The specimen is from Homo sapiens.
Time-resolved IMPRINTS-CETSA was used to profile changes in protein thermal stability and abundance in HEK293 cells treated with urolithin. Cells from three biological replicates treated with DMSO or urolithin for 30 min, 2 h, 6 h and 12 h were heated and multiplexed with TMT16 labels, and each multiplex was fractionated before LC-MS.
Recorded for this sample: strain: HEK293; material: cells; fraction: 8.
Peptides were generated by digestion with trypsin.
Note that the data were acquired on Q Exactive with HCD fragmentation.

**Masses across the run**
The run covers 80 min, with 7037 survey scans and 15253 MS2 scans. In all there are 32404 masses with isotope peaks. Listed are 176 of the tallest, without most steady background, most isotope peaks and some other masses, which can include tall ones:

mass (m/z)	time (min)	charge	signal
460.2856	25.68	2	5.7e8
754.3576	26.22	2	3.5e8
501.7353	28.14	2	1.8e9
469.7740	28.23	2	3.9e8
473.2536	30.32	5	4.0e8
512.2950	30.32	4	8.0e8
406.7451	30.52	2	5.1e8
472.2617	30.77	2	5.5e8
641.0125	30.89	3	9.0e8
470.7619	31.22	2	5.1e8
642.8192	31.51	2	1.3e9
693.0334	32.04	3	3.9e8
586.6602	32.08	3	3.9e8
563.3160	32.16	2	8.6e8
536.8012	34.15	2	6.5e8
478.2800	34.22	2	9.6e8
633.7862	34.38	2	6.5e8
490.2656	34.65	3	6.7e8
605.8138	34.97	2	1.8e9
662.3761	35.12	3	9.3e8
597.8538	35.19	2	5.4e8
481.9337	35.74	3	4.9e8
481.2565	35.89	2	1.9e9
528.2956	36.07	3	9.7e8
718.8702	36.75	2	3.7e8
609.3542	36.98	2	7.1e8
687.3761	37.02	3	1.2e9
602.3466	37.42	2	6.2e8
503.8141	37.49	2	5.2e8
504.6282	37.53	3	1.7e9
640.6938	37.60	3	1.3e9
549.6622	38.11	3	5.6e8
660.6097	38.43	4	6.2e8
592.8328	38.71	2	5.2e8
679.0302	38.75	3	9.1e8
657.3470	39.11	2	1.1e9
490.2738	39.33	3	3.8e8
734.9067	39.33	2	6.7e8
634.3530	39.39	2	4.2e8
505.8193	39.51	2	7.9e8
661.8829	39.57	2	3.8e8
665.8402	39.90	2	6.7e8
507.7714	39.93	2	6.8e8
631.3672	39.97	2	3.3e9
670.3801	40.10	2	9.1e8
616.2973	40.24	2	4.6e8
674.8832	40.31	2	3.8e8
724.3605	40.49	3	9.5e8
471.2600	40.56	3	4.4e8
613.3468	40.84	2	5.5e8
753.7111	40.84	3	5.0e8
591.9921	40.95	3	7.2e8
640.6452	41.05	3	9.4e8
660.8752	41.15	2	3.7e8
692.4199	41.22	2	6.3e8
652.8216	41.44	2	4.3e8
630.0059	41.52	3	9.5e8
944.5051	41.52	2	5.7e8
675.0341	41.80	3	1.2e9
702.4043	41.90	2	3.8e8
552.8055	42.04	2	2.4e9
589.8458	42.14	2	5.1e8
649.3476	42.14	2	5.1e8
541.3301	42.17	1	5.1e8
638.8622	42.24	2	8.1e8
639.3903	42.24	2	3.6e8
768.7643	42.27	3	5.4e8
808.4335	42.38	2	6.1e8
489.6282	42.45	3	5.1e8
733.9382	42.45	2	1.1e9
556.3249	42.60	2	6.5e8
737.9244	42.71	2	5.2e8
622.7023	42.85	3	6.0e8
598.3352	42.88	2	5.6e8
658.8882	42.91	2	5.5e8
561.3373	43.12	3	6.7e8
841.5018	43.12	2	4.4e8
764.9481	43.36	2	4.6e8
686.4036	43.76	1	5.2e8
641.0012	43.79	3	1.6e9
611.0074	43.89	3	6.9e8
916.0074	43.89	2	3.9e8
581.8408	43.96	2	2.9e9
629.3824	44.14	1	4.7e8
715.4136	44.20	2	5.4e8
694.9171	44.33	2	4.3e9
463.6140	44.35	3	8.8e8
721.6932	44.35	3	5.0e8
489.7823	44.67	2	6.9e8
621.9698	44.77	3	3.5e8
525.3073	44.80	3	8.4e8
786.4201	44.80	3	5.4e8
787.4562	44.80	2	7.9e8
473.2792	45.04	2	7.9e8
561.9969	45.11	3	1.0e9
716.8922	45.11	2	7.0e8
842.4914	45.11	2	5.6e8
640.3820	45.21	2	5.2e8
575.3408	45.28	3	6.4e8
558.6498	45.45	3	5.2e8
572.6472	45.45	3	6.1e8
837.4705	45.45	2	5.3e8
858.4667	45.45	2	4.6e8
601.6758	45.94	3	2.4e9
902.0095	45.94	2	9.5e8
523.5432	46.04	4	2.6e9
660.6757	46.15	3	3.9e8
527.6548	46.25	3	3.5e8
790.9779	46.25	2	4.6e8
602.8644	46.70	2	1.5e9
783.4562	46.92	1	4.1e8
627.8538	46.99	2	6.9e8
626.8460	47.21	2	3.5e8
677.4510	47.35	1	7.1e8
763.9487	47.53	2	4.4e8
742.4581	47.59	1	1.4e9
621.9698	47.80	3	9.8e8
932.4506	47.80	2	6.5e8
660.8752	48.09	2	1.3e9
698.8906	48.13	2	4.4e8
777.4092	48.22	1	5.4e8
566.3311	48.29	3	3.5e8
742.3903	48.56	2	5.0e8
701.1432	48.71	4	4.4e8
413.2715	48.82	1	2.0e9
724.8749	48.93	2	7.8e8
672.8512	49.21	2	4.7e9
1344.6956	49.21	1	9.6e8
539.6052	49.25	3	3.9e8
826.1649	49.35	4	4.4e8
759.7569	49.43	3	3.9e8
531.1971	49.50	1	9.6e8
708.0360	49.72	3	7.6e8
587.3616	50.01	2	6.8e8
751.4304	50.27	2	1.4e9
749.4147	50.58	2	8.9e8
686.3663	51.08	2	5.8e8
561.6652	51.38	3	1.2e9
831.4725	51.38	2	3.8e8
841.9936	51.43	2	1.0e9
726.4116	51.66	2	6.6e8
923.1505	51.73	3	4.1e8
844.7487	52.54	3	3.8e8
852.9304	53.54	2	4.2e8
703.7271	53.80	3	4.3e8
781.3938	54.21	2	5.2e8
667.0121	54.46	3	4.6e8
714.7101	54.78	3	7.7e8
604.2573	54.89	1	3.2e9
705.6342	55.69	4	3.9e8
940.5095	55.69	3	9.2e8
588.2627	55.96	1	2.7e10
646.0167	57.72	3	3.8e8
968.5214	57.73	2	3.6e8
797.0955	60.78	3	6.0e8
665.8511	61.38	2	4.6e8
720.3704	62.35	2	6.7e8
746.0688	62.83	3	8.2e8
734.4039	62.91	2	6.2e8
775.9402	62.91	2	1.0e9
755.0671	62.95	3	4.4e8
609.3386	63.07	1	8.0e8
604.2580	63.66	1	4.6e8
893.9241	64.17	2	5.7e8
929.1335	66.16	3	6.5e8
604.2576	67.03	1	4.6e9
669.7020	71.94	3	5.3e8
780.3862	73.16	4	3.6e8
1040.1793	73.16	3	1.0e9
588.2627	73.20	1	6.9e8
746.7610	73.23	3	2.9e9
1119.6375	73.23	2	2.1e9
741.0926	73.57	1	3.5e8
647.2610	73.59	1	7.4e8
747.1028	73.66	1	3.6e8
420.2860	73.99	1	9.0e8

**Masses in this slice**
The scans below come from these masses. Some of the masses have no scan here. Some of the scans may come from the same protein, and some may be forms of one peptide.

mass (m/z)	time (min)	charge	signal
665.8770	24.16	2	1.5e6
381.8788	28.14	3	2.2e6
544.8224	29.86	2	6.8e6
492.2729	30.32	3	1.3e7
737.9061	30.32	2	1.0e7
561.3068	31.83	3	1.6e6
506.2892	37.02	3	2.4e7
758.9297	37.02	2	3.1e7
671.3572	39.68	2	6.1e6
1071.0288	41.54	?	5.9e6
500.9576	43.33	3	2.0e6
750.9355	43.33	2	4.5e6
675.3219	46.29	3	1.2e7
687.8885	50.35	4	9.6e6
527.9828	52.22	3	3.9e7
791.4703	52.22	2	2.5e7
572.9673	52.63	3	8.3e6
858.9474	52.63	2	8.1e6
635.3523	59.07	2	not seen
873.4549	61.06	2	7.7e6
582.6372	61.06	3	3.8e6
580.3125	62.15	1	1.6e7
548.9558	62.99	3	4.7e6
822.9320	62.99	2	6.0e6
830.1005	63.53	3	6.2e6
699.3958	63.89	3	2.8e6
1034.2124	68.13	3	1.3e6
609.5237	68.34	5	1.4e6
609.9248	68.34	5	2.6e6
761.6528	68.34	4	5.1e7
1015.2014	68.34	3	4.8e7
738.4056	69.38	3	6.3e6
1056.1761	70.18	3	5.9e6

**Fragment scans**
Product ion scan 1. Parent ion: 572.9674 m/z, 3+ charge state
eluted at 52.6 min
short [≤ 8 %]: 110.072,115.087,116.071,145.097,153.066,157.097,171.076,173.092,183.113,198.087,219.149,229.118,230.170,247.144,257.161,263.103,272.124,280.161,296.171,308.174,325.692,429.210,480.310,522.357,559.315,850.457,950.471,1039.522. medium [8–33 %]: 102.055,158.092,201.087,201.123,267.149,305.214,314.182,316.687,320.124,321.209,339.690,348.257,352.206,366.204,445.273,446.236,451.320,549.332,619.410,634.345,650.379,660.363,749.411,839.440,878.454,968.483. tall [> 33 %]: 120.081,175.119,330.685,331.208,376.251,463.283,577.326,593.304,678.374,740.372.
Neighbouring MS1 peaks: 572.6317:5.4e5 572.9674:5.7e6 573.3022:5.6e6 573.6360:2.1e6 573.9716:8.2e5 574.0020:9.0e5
Identified fragments:
* 175.119 = y1
* 331.208 = y3
* 446.236 = y4
* 593.304 = y5
* 740.372 = y6
* 839.440 = y7
* 968.483 = y8
* 1039.522 = y9
* 376.251 = b1
* 463.283 = b2
* 577.326 = b3
* 678.374 = b4
* 749.411 = b5
* 878.454 = b6
* 158.092 = y1-NH3
* 257.161 = y2-NH3
* 314.182 = y3-NH3
* 429.210 = y4-NH3
* 950.471 = y8-H2O
* 445.273 = b2-H2O
* 559.315 = b3-H2O
* 660.363 = b4-H2O
* 348.257 = a1
* 549.332 = a3
* 650.379 = a4
* 850.457 = a6
* 145.097 = TA-CO internal
* 157.097 = GV internal
* 173.092 = TA internal
* 201.087 = AE internal
* 201.123 = EV-CO internal
* 219.149 = VF-CO internal
* 229.118 = EV internal
* 247.144 = VF internal
* 263.103 = FD internal
* 272.124 = DGV internal
* 320.124 = FDG internal
* 102.055 = imm E
* 120.081 = imm F
* 305.214 = tag ion
First choice: (tmtpro)-ASNTAEVFFDGVR
Confidence: almost certain, 99%
Alternatives: none in contention
Protein: Very long-chain specific acyl-CoA dehydrogenase, mitochondrial (ACADVL, P49748)

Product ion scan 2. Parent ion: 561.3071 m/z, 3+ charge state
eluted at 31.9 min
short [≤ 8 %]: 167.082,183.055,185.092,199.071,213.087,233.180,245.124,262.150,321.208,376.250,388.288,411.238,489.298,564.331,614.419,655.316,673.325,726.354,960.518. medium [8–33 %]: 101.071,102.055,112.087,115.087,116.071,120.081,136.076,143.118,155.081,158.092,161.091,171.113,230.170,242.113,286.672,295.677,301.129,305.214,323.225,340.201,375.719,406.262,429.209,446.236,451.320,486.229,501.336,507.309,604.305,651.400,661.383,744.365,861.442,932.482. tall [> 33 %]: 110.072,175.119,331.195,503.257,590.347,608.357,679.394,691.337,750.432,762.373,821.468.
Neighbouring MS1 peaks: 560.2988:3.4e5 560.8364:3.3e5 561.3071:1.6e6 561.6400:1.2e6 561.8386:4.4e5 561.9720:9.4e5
Identified fragments:
* 175.119 = y1
* 262.150 = y2
* 446.236 = y4
* 503.257 = y5
* 604.305 = y6
* 691.337 = y7
* 762.373 = y8
* 861.442 = y9
* 932.482 = y10
* 406.262 = b1
* 507.309 = b2
* 608.357 = b3
* 679.394 = b4
* 750.432 = b5
* 821.468 = b6
* 158.092 = y1-NH3
* 245.124 = y2-NH3
* 429.209 = y4-NH3
* 486.229 = y5-NH3
* 673.325 = y7-H2O
* 744.365 = y8-H2O
* 489.298 = b2-H2O
* 590.347 = b3-H2O
* 661.383 = b4-H2O
* 651.400 = a4
* 143.118 = AV-CO internal
* 155.081 = GP internal
* 167.082 = PS-H2O internal
* 171.113 = AV internal
* 185.092 = PS internal
* 242.113 = GPS internal
* 112.087 = imm R-NH3
* 305.214 = tag ion
First choice: (tmtpro)-TTTAAAVASTGPSSR
Confidence: almost certain, 99%
Alternatives: none in contention
Protein: Microtubule-associated protein 4 (MAP4, P27816)

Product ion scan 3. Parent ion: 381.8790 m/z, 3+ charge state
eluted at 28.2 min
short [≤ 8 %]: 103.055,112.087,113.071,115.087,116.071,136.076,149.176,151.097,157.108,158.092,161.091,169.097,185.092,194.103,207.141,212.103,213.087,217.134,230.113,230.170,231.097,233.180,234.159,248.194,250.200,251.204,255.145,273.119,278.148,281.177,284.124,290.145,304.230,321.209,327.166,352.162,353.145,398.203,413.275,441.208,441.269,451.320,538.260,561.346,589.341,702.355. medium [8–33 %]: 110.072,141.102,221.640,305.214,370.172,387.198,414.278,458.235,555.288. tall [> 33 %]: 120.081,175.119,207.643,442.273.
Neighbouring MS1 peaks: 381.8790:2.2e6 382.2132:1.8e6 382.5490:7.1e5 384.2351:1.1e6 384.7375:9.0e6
Identified fragments:
* 175.119 = y1
* 290.145 = y2
* 387.198 = y3
* 194.103 = y3^2
* 458.235 = y4
* 555.288 = y5
* 278.148 = y5^2
* 702.355 = y6
* 442.273 = b1
* 221.640 = b1^2
* 589.341 = b2
* 157.108 = y1-H2O
* 158.092 = y1-NH3
* 273.119 = y2-NH3
* 370.172 = y3-NH3
* 441.208 = y4-NH3
* 538.260 = y5-NH3
* 414.278 = a1
* 561.346 = a2
* 141.102 = PA-CO internal
* 169.097 = PA internal
* 185.092 = PD-CO internal
* 213.087 = PD internal
* 284.124 = APD internal
* 110.072 = imm H
* 112.087 = imm R-NH3
* 120.081 = imm F
* 305.214 = tag ion
First choice: (tmtpro)-HFPAPDR
Confidence: almost certain, 99%
Alternatives: none in contention
Protein: Protein strawberry notch homolog 1 (SBNO1, A3KN83)

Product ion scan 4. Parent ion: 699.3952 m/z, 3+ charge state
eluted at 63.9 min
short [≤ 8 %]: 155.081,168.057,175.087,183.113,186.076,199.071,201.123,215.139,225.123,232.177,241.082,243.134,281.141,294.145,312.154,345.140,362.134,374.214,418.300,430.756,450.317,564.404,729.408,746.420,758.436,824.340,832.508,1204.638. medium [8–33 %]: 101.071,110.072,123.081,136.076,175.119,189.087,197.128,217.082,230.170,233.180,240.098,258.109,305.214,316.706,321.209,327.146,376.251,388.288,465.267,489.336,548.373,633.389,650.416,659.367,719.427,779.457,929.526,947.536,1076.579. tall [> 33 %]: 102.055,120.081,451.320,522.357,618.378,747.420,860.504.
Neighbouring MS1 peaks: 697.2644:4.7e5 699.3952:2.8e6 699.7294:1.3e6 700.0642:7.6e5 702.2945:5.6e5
Identified fragments:
* 451.320 = y1
* 522.357 = y2
* 650.416 = y3
* 779.457 = y4
* 376.251 = b1
* 489.336 = b2
* 618.378 = b3
* 747.420 = b4
* 860.504 = b5
* 947.536 = b6
* 1076.579 = b7
* 1204.638 = b8
* 633.389 = y3-NH3
* 729.408 = b4-H2O
* 929.526 = b6-H2O
* 719.427 = a4
* 832.508 = a5
* 183.113 = LS-H2O internal
* 189.087 = SE-CO internal
* 199.071 = SE-H2O internal
* 201.123 = LS internal
* 215.139 = LE-CO internal
* 217.082 = SE internal
* 225.123 = LE-H2O internal
* 240.098 = EQ-H2O internal
* 243.134 = LE internal
* 258.109 = EQ internal
* 345.140 = SEQ internal
* 101.071 = imm Q
* 102.055 = imm E
* 305.214 = tag ion
First choice: (tmtpro)-ALEELSEQLEQAK(tmtpro)
Confidence: almost certain, 99%
Alternatives: none in contention
Protein: Myosin-10 (MYH10, P35580)

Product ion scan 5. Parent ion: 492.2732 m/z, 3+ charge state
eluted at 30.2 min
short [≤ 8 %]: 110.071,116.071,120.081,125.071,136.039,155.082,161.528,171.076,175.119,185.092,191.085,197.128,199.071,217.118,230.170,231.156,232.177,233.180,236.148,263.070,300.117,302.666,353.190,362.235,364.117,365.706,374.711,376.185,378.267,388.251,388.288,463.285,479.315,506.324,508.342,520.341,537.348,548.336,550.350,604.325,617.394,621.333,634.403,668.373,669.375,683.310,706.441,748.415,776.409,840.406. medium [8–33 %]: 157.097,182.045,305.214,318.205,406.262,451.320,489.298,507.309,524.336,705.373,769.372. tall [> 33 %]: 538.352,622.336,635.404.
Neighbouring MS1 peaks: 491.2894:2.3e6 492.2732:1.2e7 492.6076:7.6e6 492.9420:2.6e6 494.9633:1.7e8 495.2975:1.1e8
Identified fragments:
* 451.320 = y1
* 538.352 = y2
* 635.404 = y3
* 318.205 = y3^2
* 706.441 = y4
* 406.262 = b1
* 507.309 = b2
* 622.336 = b3
* 769.372 = b4
* 840.406 = b5
* 520.341 = y2-H2O
* 617.394 = y3-H2O
* 489.298 = b2-H2O
* 604.325 = b3-H2O
* 705.373 = b4-CH4SO
* 776.409 = b5-CH4SO
* 378.267 = a1
* 479.315 = a2
* 157.097 = PS-CO internal
* 185.092 = PS internal
* 263.070 = DM(ox) internal
* 364.117 = TDM(ox) internal
* 305.214 = tag ion
First choice: (tmtpro)-TTDM(ox)APSK(tmtpro)
Confidence: almost certain, 99%
Alternatives: none in contention
Protein: Microtubule-associated protein 4 (MAP4, P27816)

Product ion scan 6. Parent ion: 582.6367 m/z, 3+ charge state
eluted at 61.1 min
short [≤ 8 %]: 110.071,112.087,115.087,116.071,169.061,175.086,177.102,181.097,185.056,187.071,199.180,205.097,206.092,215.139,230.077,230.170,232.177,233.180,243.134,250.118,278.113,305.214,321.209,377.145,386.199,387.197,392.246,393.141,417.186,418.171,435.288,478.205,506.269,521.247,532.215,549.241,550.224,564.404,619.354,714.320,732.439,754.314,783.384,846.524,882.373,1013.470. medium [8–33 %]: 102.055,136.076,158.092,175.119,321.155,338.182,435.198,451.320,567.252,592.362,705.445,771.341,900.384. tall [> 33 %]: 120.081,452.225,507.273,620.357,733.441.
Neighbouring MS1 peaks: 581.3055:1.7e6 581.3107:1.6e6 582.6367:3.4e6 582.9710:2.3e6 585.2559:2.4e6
Identified fragments:
* 175.119 = y1
* 338.182 = y2
* 452.225 = y3
* 567.252 = y4
* 714.320 = y5
* 771.341 = y6
* 900.384 = y7
* 1013.470 = y8
* 392.246 = b1
* 507.273 = b2
* 620.357 = b3
* 733.441 = b4
* 846.524 = b5
* 158.092 = y1-NH3
* 321.155 = y2-NH3
* 435.198 = y3-NH3
* 549.241 = y4-H2O
* 550.224 = y4-NH3
* 754.314 = y6-NH3
* 882.373 = y7-H2O
* 592.362 = a3
* 705.445 = a4
* 169.061 = EG-H2O internal
* 177.102 = GF-CO internal
* 187.071 = EG internal
* 205.097 = GF internal
* 215.139 = LE-CO internal
* 230.077 = N(deam)N internal
* 243.134 = LE internal
* 250.118 = NY-CO internal
* 278.113 = NY internal
* 377.145 = FN(deam)N internal
* 393.141 = N(deam)NY internal
* 102.055 = imm E
* 112.087 = imm R-NH3
* 120.081 = imm F
* 136.076 = imm Y
* 305.214 = tag ion
First choice: (tmtpro)-SDLLLEGFN(deam)NYR
Confidence: almost certain, 99%
Alternatives: none in contention
Protein: Myosin-10 (MYH10, P35580)

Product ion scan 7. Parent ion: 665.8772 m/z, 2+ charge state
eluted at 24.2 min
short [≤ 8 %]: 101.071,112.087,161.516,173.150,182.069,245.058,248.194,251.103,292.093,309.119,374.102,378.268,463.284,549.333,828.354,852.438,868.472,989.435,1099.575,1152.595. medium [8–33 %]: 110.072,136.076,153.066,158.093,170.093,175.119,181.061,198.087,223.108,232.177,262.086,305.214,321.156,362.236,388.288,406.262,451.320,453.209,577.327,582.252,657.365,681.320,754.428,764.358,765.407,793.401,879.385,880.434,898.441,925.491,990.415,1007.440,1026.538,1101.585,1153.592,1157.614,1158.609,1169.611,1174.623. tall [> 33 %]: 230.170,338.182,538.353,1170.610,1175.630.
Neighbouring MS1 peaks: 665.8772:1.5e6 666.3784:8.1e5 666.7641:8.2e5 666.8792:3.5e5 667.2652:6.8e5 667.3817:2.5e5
Identified fragments:
* 451.320 = y1
* 538.353 = y2
* 754.428 = y4
* 868.472 = y5
* 925.491 = y6
* 406.262 = b1
* 463.284 = b2
* 577.327 = b3
* 793.401 = b5
* 880.434 = b6
* 378.268 = a1
* 549.333 = a3
* 765.407 = a5
* 852.438 = a6
* 657.365 = precursor-NH3^2
* 305.214 = tag ion
First choice: (tmtpro)-TGNSESK(tmtpro)
Confidence: almost certain, 98%
Alternatives: none in contention
Protein: Microtubule-associated protein 4 (MAP4, P27816)

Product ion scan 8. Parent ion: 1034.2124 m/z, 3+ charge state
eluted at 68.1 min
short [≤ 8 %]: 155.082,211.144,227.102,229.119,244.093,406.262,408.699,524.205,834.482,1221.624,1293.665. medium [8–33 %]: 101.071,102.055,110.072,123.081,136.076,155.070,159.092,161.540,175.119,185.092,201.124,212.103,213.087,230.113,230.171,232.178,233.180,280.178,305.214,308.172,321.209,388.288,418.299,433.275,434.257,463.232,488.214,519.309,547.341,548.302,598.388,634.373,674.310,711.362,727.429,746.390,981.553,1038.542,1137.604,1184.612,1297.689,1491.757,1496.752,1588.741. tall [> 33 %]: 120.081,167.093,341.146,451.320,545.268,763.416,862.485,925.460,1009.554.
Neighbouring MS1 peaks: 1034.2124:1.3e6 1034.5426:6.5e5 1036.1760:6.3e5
Identified fragments:
* 451.320 = y1
* 598.388 = y2
* 727.429 = y3
* 1184.612 = y8
* 1297.689 = y9
* 746.390 = y10^2
* 434.257 = b1
* 547.341 = b2
* 634.373 = b3
* 763.416 = b4
* 862.485 = b5
* 1009.554 = b6
* 1221.624 = b8
* 1496.752 = b10
* 406.262 = a1
* 981.553 = a6
* 341.146 = PDQ internal
* 488.214 = FPDQ internal
* 101.071 = imm Q
* 102.055 = imm E
* 110.072 = imm H
* 120.081 = imm F
* 305.214 = tag ion
First choice: (tmtpro)-EISEVFPDQFIH(cam)LGGDEVEFK(tmtpro)
Confidence: highly likely, 90%
Alternatives: none in contention
Protein: Beta-hexosaminidase subunit beta (HEXB, P07686)

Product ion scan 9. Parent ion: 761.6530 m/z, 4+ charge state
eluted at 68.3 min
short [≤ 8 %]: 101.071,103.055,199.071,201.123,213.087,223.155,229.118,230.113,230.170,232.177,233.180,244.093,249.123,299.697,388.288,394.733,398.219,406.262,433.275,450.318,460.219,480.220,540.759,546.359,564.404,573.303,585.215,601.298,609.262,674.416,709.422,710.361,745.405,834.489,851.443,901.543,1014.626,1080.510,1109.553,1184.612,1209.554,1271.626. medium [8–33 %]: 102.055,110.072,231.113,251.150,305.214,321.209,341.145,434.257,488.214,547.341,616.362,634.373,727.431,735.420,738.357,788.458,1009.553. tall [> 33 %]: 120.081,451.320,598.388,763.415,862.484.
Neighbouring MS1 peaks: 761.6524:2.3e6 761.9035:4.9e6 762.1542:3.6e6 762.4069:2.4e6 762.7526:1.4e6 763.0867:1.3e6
Compared with scan 8, this peptide measures about 57.03 Da lighter. Shared peaks include that scan's b3, b4, b5, b6, y1, y2, y3 and y8.
Identified fragments:
* 451.320 = y1
* 598.388 = y2
* 299.697 = y2^2
* 727.431 = y3
* 1184.612 = y8
* 434.257 = b1
* 547.341 = b2
* 634.373 = b3
* 763.415 = b4
* 862.484 = b5
* 1009.553 = b6
* 1109.553 = b17^2
* 709.422 = y3-H2O
* 616.362 = b3-H2O
* 745.405 = b4-H2O
* 406.262 = a1
* 735.420 = a4
* 834.489 = a5
* 201.123 = IS internal
* 213.087 = PD internal
* 223.155 = IH-CO internal
* 229.118 = EV internal
* 244.093 = DQ internal
* 251.150 = IH internal
* 341.145 = PDQ internal
* 398.219 = FIH internal
* 488.214 = FPDQ internal
* 601.298 = PDQFI internal
* 738.357 = PDQFIH internal
* 101.071 = imm Q
* 102.055 = imm E
* 110.072 = imm H
* 120.081 = imm F
* 305.214 = tag ion
First choice: (tmtpro)-EISEVFPDQFIHLGGDEVEFK(tmtpro)
Confidence: almost certain, 99%
Alternatives: none in contention
Protein: Beta-hexosaminidase subunit beta (HEXB, P07686)

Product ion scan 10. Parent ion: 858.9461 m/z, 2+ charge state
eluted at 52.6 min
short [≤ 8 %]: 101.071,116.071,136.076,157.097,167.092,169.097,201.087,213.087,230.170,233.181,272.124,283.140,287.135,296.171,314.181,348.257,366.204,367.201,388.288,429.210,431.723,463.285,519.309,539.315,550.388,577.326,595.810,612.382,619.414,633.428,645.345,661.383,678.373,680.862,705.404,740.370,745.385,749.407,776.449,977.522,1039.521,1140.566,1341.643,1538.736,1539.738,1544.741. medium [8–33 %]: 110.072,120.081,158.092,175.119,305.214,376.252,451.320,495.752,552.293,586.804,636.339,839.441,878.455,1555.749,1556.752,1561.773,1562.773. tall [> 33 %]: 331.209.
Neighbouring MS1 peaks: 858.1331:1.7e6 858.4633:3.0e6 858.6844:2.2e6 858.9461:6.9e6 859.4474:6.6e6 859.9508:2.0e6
The same neutral mass as scan 1, at another charge and at about the same time. Shared peaks include scan 1's b4, b5, b6, y1, y3, y6, y7 and y9.
Identified fragments:
* 175.119 = y1
* 331.209 = y3
* 740.370 = y6
* 839.441 = y7
* 1039.521 = y9
* 1140.566 = y10
* 1341.643 = y12
* 376.252 = b1
* 463.285 = b2
* 577.326 = b3
* 678.373 = b4
* 749.407 = b5
* 878.455 = b6
* 977.522 = b7
* 158.092 = y1-NH3
* 314.181 = y3-NH3
* 429.210 = y4-NH3
* 348.257 = a1
* 157.097 = GV internal
* 201.087 = AE internal
* 272.124 = DGV internal
* 287.135 = NTA internal
* 120.081 = imm F
* 305.214 = tag ion
First choice: (tmtpro)-ASNTAEVFFDGVR
Confidence: almost certain, 99%
Alternatives: none in contention
Protein: Very long-chain specific acyl-CoA dehydrogenase, mitochondrial (ACADVL, P49748)

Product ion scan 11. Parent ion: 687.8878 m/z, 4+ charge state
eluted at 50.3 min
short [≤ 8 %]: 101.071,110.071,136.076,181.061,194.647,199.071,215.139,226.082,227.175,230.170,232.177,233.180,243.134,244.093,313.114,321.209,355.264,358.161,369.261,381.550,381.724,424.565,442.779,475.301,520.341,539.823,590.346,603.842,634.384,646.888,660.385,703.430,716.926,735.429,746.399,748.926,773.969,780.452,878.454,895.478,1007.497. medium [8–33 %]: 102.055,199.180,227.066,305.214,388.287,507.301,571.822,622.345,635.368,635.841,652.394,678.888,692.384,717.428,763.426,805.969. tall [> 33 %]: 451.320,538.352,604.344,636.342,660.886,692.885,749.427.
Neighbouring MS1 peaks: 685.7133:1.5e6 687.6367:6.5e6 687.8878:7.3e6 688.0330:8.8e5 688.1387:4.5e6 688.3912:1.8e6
Identified fragments:
* 451.320 = y1
* 538.352 = y2
* 652.394 = y3
* 780.452 = y4
* 895.478 = y5
* 369.261 = b1^2
* 442.779 = b2^2
* 507.301 = b3^2
* 571.822 = b4^2
* 636.342 = b5^2
* 692.885 = b6^2
* 749.427 = b7^2
* 805.969 = b8^2
* 520.341 = y2-H2O
* 634.384 = y3-H2O
* 635.368 = y3-NH3
* 763.426 = y4-NH3
* 381.724 = y4-H2O^2
* 878.454 = y5-NH3
* 1007.497 = y6-NH3
* 199.180 = IL-CO internal
* 215.139 = EI-CO internal
* 227.175 = IL internal
* 243.134 = EI internal
* 244.093 = DQ internal
* 358.161 = LED internal
* 101.071 = imm Q
* 102.055 = imm E
* 305.214 = tag ion
First choice: (tmtpro)-K(tmtpro)M(ox)EEEILLLEDQNSK(tmtpro) as its M+1 isotope
Confidence: almost certain, 99%
Alternatives: none in contention
Protein: Myosin-10 (MYH10, P35580)

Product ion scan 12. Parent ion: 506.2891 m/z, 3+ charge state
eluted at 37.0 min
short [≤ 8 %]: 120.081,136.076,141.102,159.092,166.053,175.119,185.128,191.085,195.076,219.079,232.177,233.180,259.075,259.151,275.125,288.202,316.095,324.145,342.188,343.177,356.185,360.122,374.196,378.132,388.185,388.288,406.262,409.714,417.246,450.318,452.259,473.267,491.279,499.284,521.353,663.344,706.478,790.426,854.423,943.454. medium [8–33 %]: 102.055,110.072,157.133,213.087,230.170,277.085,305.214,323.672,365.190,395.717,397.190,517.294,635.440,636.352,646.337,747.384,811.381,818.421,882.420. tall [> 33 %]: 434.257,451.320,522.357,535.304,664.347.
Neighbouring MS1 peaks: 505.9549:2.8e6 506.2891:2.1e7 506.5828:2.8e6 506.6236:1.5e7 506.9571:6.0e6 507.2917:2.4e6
Identified fragments:
* 451.320 = y1
* 522.357 = y2
* 635.440 = y3
* 706.478 = y4
* 434.257 = b1
* 535.304 = b2
* 664.347 = b3
* 811.381 = b4
* 882.420 = b5
* 517.294 = b2-H2O
* 646.337 = b3-H2O
* 747.384 = b4-CH4SO
* 818.421 = b5-CH4SO
* 406.262 = a1
* 636.352 = a3
* 854.423 = a5
* 157.133 = AL-CO internal
* 185.128 = AL internal
* 191.085 = M(ox)A-CO internal
* 219.079 = M(ox)A internal
* 259.075 = EM(ox)-H2O internal
* 277.085 = EM(ox) internal
* 360.122 = TEM(ox)-H2O internal
* 378.132 = TEM(ox) internal
* 102.055 = imm E
* 305.214 = tag ion
First choice: (tmtpro)-ETEM(ox)ALAK(tmtpro)
Confidence: almost certain, 99%
Alternatives: none in contention
Protein: Microtubule-associated protein 4 (MAP4, P27816)

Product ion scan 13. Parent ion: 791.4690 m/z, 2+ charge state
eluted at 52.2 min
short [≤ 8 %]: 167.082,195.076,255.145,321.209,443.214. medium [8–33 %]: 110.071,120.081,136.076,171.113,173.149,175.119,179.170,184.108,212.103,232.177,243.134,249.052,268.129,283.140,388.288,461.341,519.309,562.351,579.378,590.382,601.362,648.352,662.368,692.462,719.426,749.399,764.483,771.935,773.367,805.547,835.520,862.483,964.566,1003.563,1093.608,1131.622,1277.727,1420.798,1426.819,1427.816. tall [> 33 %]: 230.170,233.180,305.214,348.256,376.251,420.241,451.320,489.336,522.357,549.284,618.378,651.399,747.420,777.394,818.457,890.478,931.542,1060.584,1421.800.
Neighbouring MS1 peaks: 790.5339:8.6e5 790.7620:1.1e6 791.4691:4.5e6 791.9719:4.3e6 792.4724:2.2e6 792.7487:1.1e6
Identified fragments:
* 451.320 = y1
* 522.357 = y2
* 651.399 = y3
* 764.483 = y4
* 835.520 = y5
* 964.566 = y6
* 1093.608 = y7
* 376.251 = b1
* 489.336 = b2
* 618.378 = b3
* 747.420 = b4
* 818.457 = b5
* 931.542 = b6
* 1060.584 = b7
* 1131.622 = b8
* 348.256 = a1
* 461.341 = a2
* 590.382 = a3
* 719.426 = a4
* 243.134 = LE internal
* 443.214 = LEEA internal
* 305.214 = tag ion
First choice: (tmtpro)-ALEEALEAK(tmtpro)
Confidence: almost certain, 99%
Alternatives: none in contention
Protein: Myosin-10 (MYH10, P35580) (or a close relative)

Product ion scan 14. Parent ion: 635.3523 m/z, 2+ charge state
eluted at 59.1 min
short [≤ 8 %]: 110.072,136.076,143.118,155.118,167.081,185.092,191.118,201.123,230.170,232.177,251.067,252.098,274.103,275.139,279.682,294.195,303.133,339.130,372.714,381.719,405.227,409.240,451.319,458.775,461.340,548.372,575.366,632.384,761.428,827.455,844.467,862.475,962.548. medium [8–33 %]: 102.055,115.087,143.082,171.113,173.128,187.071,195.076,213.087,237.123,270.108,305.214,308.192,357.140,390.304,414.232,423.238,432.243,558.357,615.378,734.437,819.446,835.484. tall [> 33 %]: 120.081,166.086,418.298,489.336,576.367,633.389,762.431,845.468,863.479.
Identified fragments:
* 166.086 = y1
* 237.123 = y2
* 418.298 = b1
* 489.336 = b2
* 576.367 = b3
* 633.389 = b4
* 762.431 = b5
* 863.479 = b6
* 962.548 = b7
* 558.357 = b3-H2O
* 615.378 = b4-H2O
* 845.468 = b6-H2O
* 390.304 = a1
* 461.340 = a2
* 548.372 = a3
* 734.437 = a5
* 835.484 = a6
* 115.087 = AA-CO internal
* 143.082 = AA internal
* 143.118 = VA-CO internal
* 171.113 = VA internal
* 173.128 = TV-CO internal
* 187.071 = GE internal
* 201.123 = TV internal
* 274.103 = SGE internal
* 102.055 = imm E
* 120.081 = imm F
* 305.214 = tag ion
First choice: (tmtpro)-LASGETVAAF
Confidence: almost certain, 99%
Alternatives: none in contention
Protein: Very long-chain specific acyl-CoA dehydrogenase, mitochondrial (ACADVL, P49748)

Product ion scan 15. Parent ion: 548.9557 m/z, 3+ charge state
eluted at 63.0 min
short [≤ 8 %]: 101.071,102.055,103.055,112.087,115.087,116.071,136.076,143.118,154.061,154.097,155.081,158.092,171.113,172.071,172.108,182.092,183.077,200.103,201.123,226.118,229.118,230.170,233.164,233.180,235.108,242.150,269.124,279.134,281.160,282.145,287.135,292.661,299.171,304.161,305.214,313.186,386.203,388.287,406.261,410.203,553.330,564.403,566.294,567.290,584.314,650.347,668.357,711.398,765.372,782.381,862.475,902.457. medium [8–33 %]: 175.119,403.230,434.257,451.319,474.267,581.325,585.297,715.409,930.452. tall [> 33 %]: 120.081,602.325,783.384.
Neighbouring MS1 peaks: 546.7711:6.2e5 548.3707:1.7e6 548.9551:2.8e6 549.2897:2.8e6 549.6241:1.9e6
Identified fragments:
* 175.119 = y1
* 304.161 = y2
* 403.230 = y3
* 474.267 = y4
* 602.325 = y5
* 715.409 = y6
* 862.475 = y7
* 434.257 = b1
* 581.325 = b2
* 668.357 = b3
* 783.384 = b4
* 930.452 = b5
* 158.092 = y1-NH3
* 287.135 = y2-NH3
* 386.203 = y3-NH3
* 584.314 = y5-H2O
* 585.297 = y5-NH3
* 292.661 = y5-H2O^2
* 650.347 = b3-H2O
* 765.372 = b4-H2O
* 406.261 = a1
* 553.330 = a2
* 902.457 = a5
* 143.118 = AV-CO internal
* 171.113 = AV internal
* 172.108 = QA-CO internal
* 200.103 = QA internal
* 201.123 = VE-CO internal
* 229.118 = VE internal
* 235.108 = FS internal
* 242.150 = IQ internal
* 299.171 = QAV internal
* 313.186 = IQA internal
* 101.071 = imm Q
* 102.055 = imm E
* 112.087 = imm R-NH3
* 120.081 = imm F
* 305.214 = tag ion
First choice: (tmtpro)-EFSDFIQAVER
Confidence: almost certain, 99%
Alternatives: none in contention
Protein: Protein strawberry notch homolog 1 (SBNO1, A3KN83)

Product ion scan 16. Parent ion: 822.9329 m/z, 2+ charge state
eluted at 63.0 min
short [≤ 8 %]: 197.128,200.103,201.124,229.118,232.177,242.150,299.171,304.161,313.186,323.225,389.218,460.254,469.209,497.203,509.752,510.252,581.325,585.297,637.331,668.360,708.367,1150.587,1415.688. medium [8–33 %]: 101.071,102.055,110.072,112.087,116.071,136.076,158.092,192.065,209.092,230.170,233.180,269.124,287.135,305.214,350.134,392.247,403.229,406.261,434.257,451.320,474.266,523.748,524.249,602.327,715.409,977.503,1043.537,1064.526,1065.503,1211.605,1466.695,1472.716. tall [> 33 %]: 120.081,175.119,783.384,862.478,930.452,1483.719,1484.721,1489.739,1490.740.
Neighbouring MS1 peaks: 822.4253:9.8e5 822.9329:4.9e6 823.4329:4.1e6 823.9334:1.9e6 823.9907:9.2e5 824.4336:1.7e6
Same neutral mass as scan 15, in a different charge state and at about the same time. Shared peaks include that scan's b5, y1, y2, y3, y4, y5, y6 and y7.
Identified fragments:
* 175.119 = y1
* 304.161 = y2
* 403.229 = y3
* 474.266 = y4
* 602.327 = y5
* 715.409 = y6
* 862.478 = y7
* 977.503 = y8
* 1211.605 = y10
* 434.257 = b1
* 581.325 = b2
* 668.360 = b3
* 783.384 = b4
* 930.452 = b5
* 1043.537 = b6
* 158.092 = y1-NH3
* 287.135 = y2-NH3
* 585.297 = y5-NH3
* 406.261 = a1
* 200.103 = QA internal
* 201.124 = VE-CO internal
* 229.118 = VE internal
* 242.150 = IQ internal
* 299.171 = QAV internal
* 313.186 = IQA internal
* 350.134 = FSD internal
* 389.218 = FIQ internal
* 460.254 = FIQA internal
* 497.203 = FSDF internal
* 101.071 = imm Q
* 102.055 = imm E
* 112.087 = imm R-NH3
* 120.081 = imm F
* 305.214 = tag ion
First choice: (tmtpro)-EFSDFIQAVER
Confidence: almost certain, 99%
Alternatives: none in contention
Protein: Protein strawberry notch homolog 1 (SBNO1, A3KN83)

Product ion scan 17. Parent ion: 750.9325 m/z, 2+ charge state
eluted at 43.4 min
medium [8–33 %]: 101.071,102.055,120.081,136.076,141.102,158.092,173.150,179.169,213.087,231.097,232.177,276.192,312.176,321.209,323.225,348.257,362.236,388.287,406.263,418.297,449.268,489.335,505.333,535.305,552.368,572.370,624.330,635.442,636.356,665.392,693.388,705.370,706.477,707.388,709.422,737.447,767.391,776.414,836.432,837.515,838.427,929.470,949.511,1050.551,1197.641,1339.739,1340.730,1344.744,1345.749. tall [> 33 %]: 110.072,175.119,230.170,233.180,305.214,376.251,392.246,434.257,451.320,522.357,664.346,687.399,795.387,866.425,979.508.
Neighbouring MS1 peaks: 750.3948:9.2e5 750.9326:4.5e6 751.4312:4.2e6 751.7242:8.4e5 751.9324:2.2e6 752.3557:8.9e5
Against scan 12, this peptide measures about 16.00 Da lighter. Recurring here: that scan's b1, b2, b3, y1, y2, y3 and y4. Shifted by that mass: scan 12's b4 to 795.387, b5 to 866.425.
Identified fragments:
* 451.320 = y1
* 522.357 = y2
* 635.442 = y3
* 706.477 = y4
* 837.515 = y5
* 434.257 = b1
* 535.305 = b2
* 664.346 = b3
* 795.387 = b4
* 866.425 = b5
* 979.508 = b6
* 1050.551 = b7
* 505.333 = y2-NH3
* 406.263 = a1
* 636.356 = a3
* 767.391 = a4
* 838.427 = a5
* 102.055 = imm E
* 305.214 = tag ion
First choice: (tmtpro)-ETEMALAK(tmtpro)
Confidence: almost certain, 99%
Alternatives: none in contention
Protein: Microtubule-associated protein 4 (MAP4, P27816)

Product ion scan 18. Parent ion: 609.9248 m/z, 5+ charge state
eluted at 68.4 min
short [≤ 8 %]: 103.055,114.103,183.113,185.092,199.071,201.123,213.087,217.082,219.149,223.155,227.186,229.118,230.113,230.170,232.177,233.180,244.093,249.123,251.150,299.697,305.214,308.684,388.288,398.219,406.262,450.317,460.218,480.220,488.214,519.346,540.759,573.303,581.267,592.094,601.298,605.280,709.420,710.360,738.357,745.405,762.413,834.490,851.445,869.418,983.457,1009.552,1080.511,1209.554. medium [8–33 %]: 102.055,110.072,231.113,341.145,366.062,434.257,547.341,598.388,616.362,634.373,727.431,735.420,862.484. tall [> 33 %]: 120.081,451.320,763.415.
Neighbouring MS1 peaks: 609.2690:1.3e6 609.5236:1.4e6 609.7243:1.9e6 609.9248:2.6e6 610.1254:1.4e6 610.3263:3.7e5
Identified fragments:
* 451.320 = y1
* 598.388 = y2
* 299.697 = y2^2
* 727.431 = y3
* 434.257 = b1
* 547.341 = b2
* 634.373 = b3
* 763.415 = b4
* 862.484 = b5
* 1009.552 = b6
* 709.420 = y3-H2O
* 616.362 = b3-H2O
* 745.405 = b4-H2O
* 406.262 = a1
* 519.346 = a2
* 735.420 = a4
* 834.490 = a5
* 183.113 = IS-H2O internal
* 185.092 = PD-CO internal
* 199.071 = SE-H2O internal
* 201.123 = IS internal
* 213.087 = PD internal
* 217.082 = SE internal
* 223.155 = IH-CO internal
* 229.118 = EV internal
* 244.093 = DQ internal
* 251.150 = IH internal
* 341.145 = PDQ internal
* 398.219 = FIH internal
* 488.214 = FPDQ internal
* 601.298 = PDQFI internal
* 738.357 = PDQFIH internal
* 102.055 = imm E
* 110.072 = imm H
* 120.081 = imm F
* 305.214 = tag ion
First choice: (tmtpro)-EISEVFPDQFIHLGGDEVEFK(tmtpro) as its M+2 isotope
Confidence: highly likely, 90%
Alternatives: none in contention
Protein: Beta-hexosaminidase subunit beta (HEXB, P07686)

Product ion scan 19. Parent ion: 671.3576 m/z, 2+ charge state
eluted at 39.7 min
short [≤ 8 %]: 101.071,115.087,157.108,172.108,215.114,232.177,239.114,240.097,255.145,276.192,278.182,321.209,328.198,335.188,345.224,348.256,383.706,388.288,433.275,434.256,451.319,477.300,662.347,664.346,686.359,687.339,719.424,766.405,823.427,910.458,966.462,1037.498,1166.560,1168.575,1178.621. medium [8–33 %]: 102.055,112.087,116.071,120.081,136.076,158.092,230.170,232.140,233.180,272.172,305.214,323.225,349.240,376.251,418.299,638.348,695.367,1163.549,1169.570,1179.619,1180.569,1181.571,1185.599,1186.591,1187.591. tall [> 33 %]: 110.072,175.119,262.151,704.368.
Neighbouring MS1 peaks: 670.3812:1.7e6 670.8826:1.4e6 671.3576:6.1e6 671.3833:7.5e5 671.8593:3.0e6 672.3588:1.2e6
Identified fragments:
* 175.119 = y1
* 232.140 = y2
* 345.224 = y3
* 704.368 = y8
* 966.462 = y10
* 376.251 = b1
* 638.348 = b3
* 695.367 = b4
* 766.405 = b5
* 823.427 = b6
* 910.458 = b7
* 157.108 = y1-H2O
* 158.092 = y1-NH3
* 215.114 = y2-NH3
* 328.198 = y3-NH3
* 686.359 = y8-H2O
* 687.339 = y8-NH3
* 348.256 = a1
* 662.347 = precursor-H2O^2
* 112.087 = imm R-NH3
* 120.081 = imm F
* 305.214 = tag ion
First choice: (tmtpro)-AFDGAGSSLGR
Confidence: almost certain, 99%
Alternatives: none in contention
Protein: RelA-associated inhibitor (PPP1R13L, Q8WUF5)

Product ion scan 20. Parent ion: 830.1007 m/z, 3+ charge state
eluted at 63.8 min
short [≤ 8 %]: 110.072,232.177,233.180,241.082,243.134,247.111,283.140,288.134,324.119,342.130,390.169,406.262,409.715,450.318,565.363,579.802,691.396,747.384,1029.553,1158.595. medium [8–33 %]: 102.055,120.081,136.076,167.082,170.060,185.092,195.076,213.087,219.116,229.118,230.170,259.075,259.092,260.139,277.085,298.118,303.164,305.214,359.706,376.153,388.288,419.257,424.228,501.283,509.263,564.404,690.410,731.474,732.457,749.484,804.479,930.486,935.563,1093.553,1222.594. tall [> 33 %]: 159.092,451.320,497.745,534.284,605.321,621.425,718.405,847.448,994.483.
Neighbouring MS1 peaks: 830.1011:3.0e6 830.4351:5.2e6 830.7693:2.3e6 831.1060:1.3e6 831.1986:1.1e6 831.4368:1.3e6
Identified fragments:
* 451.320 = y1
* 564.404 = y2
* 621.425 = y3
* 749.484 = y4
* 935.563 = y5
* 419.257 = b1
* 534.284 = b2
* 605.321 = b3
* 718.405 = b4
* 847.448 = b5
* 994.483 = b6
* 1093.553 = b7
* 1222.594 = b8
* 731.474 = y4-H2O
* 732.457 = y4-NH3
* 930.486 = b6-CH4SO
* 1029.553 = b7-CH4SO
* 1158.595 = b8-CH4SO
* 690.410 = a4
* 219.116 = M(ox)V-CO internal
* 229.118 = VE internal
* 241.082 = EE-H2O internal
* 243.134 = LE internal
* 247.111 = M(ox)V internal
* 259.075 = EM(ox)-H2O internal
* 259.092 = EE internal
* 260.139 = TW-CO internal
* 277.085 = EM(ox) internal
* 288.134 = TW internal
* 376.153 = EM(ox)V internal
* 390.169 = LEM(ox) internal
* 102.055 = imm E
* 159.092 = imm W
* 305.214 = tag ion
First choice: (tmtpro)-NDALEM(ox)VEETTWQGLK(tmtpro)
Confidence: almost certain, 99%
Alternatives: none in contention
Protein: Very long-chain specific acyl-CoA dehydrogenase, mitochondrial (ACADVL, P49748)

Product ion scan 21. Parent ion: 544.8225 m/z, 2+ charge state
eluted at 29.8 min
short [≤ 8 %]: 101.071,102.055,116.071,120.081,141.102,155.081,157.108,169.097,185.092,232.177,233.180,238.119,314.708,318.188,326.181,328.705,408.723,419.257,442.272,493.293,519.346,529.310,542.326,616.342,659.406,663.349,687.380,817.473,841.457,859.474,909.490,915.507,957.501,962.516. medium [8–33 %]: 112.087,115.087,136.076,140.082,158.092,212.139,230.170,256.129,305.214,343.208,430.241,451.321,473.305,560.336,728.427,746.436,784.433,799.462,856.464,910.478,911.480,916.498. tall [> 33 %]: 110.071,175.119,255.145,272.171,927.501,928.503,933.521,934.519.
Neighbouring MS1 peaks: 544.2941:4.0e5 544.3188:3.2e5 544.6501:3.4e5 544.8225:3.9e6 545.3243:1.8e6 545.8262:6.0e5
Identified fragments:
* 175.119 = y1
* 272.171 = y2
* 343.208 = y3
* 430.241 = y4
* 529.310 = y5
* 616.342 = y6
* 687.380 = y7
* 473.305 = b2
* 560.336 = b3
* 659.406 = b4
* 746.436 = b5
* 817.473 = b6
* 157.108 = y1-H2O
* 158.092 = y1-NH3
* 255.145 = y2-NH3
* 326.181 = y3-NH3
* 542.326 = b3-H2O
* 728.427 = b5-H2O
* 799.462 = b6-H2O
* 238.119 = SAP-H2O internal
* 256.129 = SAP internal
* 112.087 = imm R-NH3
* 305.214 = tag ion
First choice: (tmtpro)-PASVSAPR
Confidence: almost certain, 99%
Alternatives: none in contention
Protein: General transcription factor IIF subunit 2 (GTF2F2, P13984)

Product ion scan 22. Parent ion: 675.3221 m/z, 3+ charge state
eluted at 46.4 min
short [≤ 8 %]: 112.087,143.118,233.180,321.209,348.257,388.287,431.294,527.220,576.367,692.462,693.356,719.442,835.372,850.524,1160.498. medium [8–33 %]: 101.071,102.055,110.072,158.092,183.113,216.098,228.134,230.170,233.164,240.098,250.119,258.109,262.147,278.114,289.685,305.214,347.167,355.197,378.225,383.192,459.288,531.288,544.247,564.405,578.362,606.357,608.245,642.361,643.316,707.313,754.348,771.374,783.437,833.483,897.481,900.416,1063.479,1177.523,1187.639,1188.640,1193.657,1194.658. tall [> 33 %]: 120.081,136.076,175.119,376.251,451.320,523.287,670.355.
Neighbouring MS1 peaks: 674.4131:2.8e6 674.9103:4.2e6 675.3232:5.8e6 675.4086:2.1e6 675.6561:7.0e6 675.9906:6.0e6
Identified fragments:
* 175.119 = y1
* 347.167 = y3
* 608.245 = y5
* 707.313 = y6
* 835.372 = y7
* 376.251 = b1
* 523.287 = b2
* 670.355 = b3
* 783.437 = b4
* 897.481 = b5
* 158.092 = y1-NH3
* 544.247 = y5-CH4SO
* 643.316 = y6-CH4SO
* 771.374 = y7-CH4SO
* 900.416 = y8-CH4SO
* 1063.479 = y9-CH4SO
* 1177.523 = y10-CH4SO
* 459.288 = b2-CH4SO
* 606.357 = b3-CH4SO
* 719.442 = b4-CH4SO
* 833.483 = b5-CH4SO
* 348.257 = a1
* 642.361 = a3
* 228.134 = IN internal
* 240.098 = EQ-H2O internal
* 250.119 = NY-CO internal
* 258.109 = EQ internal
* 278.114 = NY internal
* 101.071 = imm Q
* 102.055 = imm E
* 112.087 = imm R-NH3
* 120.081 = imm F
* 136.076 = imm Y
* 305.214 = tag ion
First choice: (tmtpro)-AM(ox)FINYEQVNM(ox)GDR
Confidence: almost certain, 99%
Alternatives: none in contention
Protein: Leucine carboxyl methyltransferase 1 (LCMT1, Q9UIC8)

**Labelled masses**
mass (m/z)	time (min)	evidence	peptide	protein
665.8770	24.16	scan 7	(tmtpro)-TGNSESK(tmtpro)	MAP4
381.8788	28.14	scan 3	(tmtpro)-HFPAPDR	SBNO1
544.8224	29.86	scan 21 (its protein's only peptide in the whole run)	(tmtpro)-PASVSAPR	GTF2F2 (rests on one peptide)
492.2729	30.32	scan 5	(tmtpro)-TTDM(ox)APSK(tmtpro)	MAP4
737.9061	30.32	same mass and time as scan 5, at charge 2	(tmtpro)-TTDM(ox)APSK(tmtpro)	MAP4
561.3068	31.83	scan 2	(tmtpro)-TTTAAAVASTGPSSR	MAP4
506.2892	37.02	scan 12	(tmtpro)-ETEM(ox)ALAK(tmtpro)	MAP4
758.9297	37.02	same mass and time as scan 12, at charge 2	(tmtpro)-ETEM(ox)ALAK(tmtpro)	MAP4
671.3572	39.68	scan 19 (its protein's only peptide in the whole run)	(tmtpro)-AFDGAGSSLGR	PPP1R13L (rests on one peptide)
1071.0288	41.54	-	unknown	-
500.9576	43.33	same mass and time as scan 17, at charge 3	(tmtpro)-ETEMALAK(tmtpro)	MAP4
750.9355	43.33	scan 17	(tmtpro)-ETEMALAK(tmtpro)	MAP4
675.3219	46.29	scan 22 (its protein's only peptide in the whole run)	(tmtpro)-AM(ox)FINYEQVNM(ox)GDR	LCMT1 (rests on one peptide)
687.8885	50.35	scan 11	(tmtpro)-K(tmtpro)M(ox)EEEILLLEDQNSK(tmtpro) as its M+1 isotope	MYH10
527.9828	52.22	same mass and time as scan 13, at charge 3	(tmtpro)-ALEEALEAK(tmtpro)	MYH10 (or a close relative)
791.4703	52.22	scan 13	(tmtpro)-ALEEALEAK(tmtpro)	MYH10 (or a close relative)
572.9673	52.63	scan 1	(tmtpro)-ASNTAEVFFDGVR	ACADVL
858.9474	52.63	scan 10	(tmtpro)-ASNTAEVFFDGVR	ACADVL
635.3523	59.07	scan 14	(tmtpro)-LASGETVAAF	ACADVL
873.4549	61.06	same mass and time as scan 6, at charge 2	(tmtpro)-SDLLLEGFN(deam)NYR	MYH10
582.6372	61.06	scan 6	(tmtpro)-SDLLLEGFN(deam)NYR	MYH10
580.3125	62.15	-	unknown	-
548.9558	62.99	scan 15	(tmtpro)-EFSDFIQAVER	SBNO1
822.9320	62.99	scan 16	(tmtpro)-EFSDFIQAVER	SBNO1
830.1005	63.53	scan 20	(tmtpro)-NDALEM(ox)VEETTWQGLK(tmtpro)	ACADVL
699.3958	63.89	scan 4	(tmtpro)-ALEELSEQLEQAK(tmtpro)	MYH10
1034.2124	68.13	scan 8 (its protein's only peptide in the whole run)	(tmtpro)-EISEVFPDQFIH(cam)LGGDEVEFK(tmtpro)	HEXB (rests on one peptide)
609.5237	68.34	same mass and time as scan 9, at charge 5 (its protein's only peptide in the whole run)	(tmtpro)-EISEVFPDQFIHLGGDEVEFK(tmtpro)	HEXB (rests on one peptide)
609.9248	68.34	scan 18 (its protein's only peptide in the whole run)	(tmtpro)-EISEVFPDQFIHLGGDEVEFK(tmtpro) as its M+2 isotope	HEXB (rests on one peptide)
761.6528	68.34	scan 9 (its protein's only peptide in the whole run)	(tmtpro)-EISEVFPDQFIHLGGDEVEFK(tmtpro)	HEXB (rests on one peptide)
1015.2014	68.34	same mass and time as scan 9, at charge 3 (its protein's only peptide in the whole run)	(tmtpro)-EISEVFPDQFIHLGGDEVEFK(tmtpro)	HEXB (rests on one peptide)
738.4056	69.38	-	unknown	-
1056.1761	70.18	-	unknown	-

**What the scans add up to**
- Scans 1, 10, 14 and 20: 3 peptides of Very long-chain specific acyl-CoA dehydrogenase, mitochondrial (ACADVL, P49748). These scans cover residues 122-137, 205-214 and 304-316 of its 655 residues.
- Scans 2, 5, 7, 12 and 17: 4 peptides of Microtubule-associated protein 4 (MAP4, P27816). These scans cover residues 57-63, 247-262 and 810-824 of its 1152 residues.
- Scans 3, 15 and 16: 2 peptides of Protein strawberry notch homolog 1 (SBNO1, A3KN83). These scans cover residues 502-512 and 668-674 of its 1393 residues.
- Scans 4, 6, 11 and 13: 4 peptides of Myosin-10 (MYH10, P35580). These scans cover residues 297-308, 982-996, 1204-1216 and 1491-1499 of its 1976 residues. 1 of the peptides could also come from a close relative.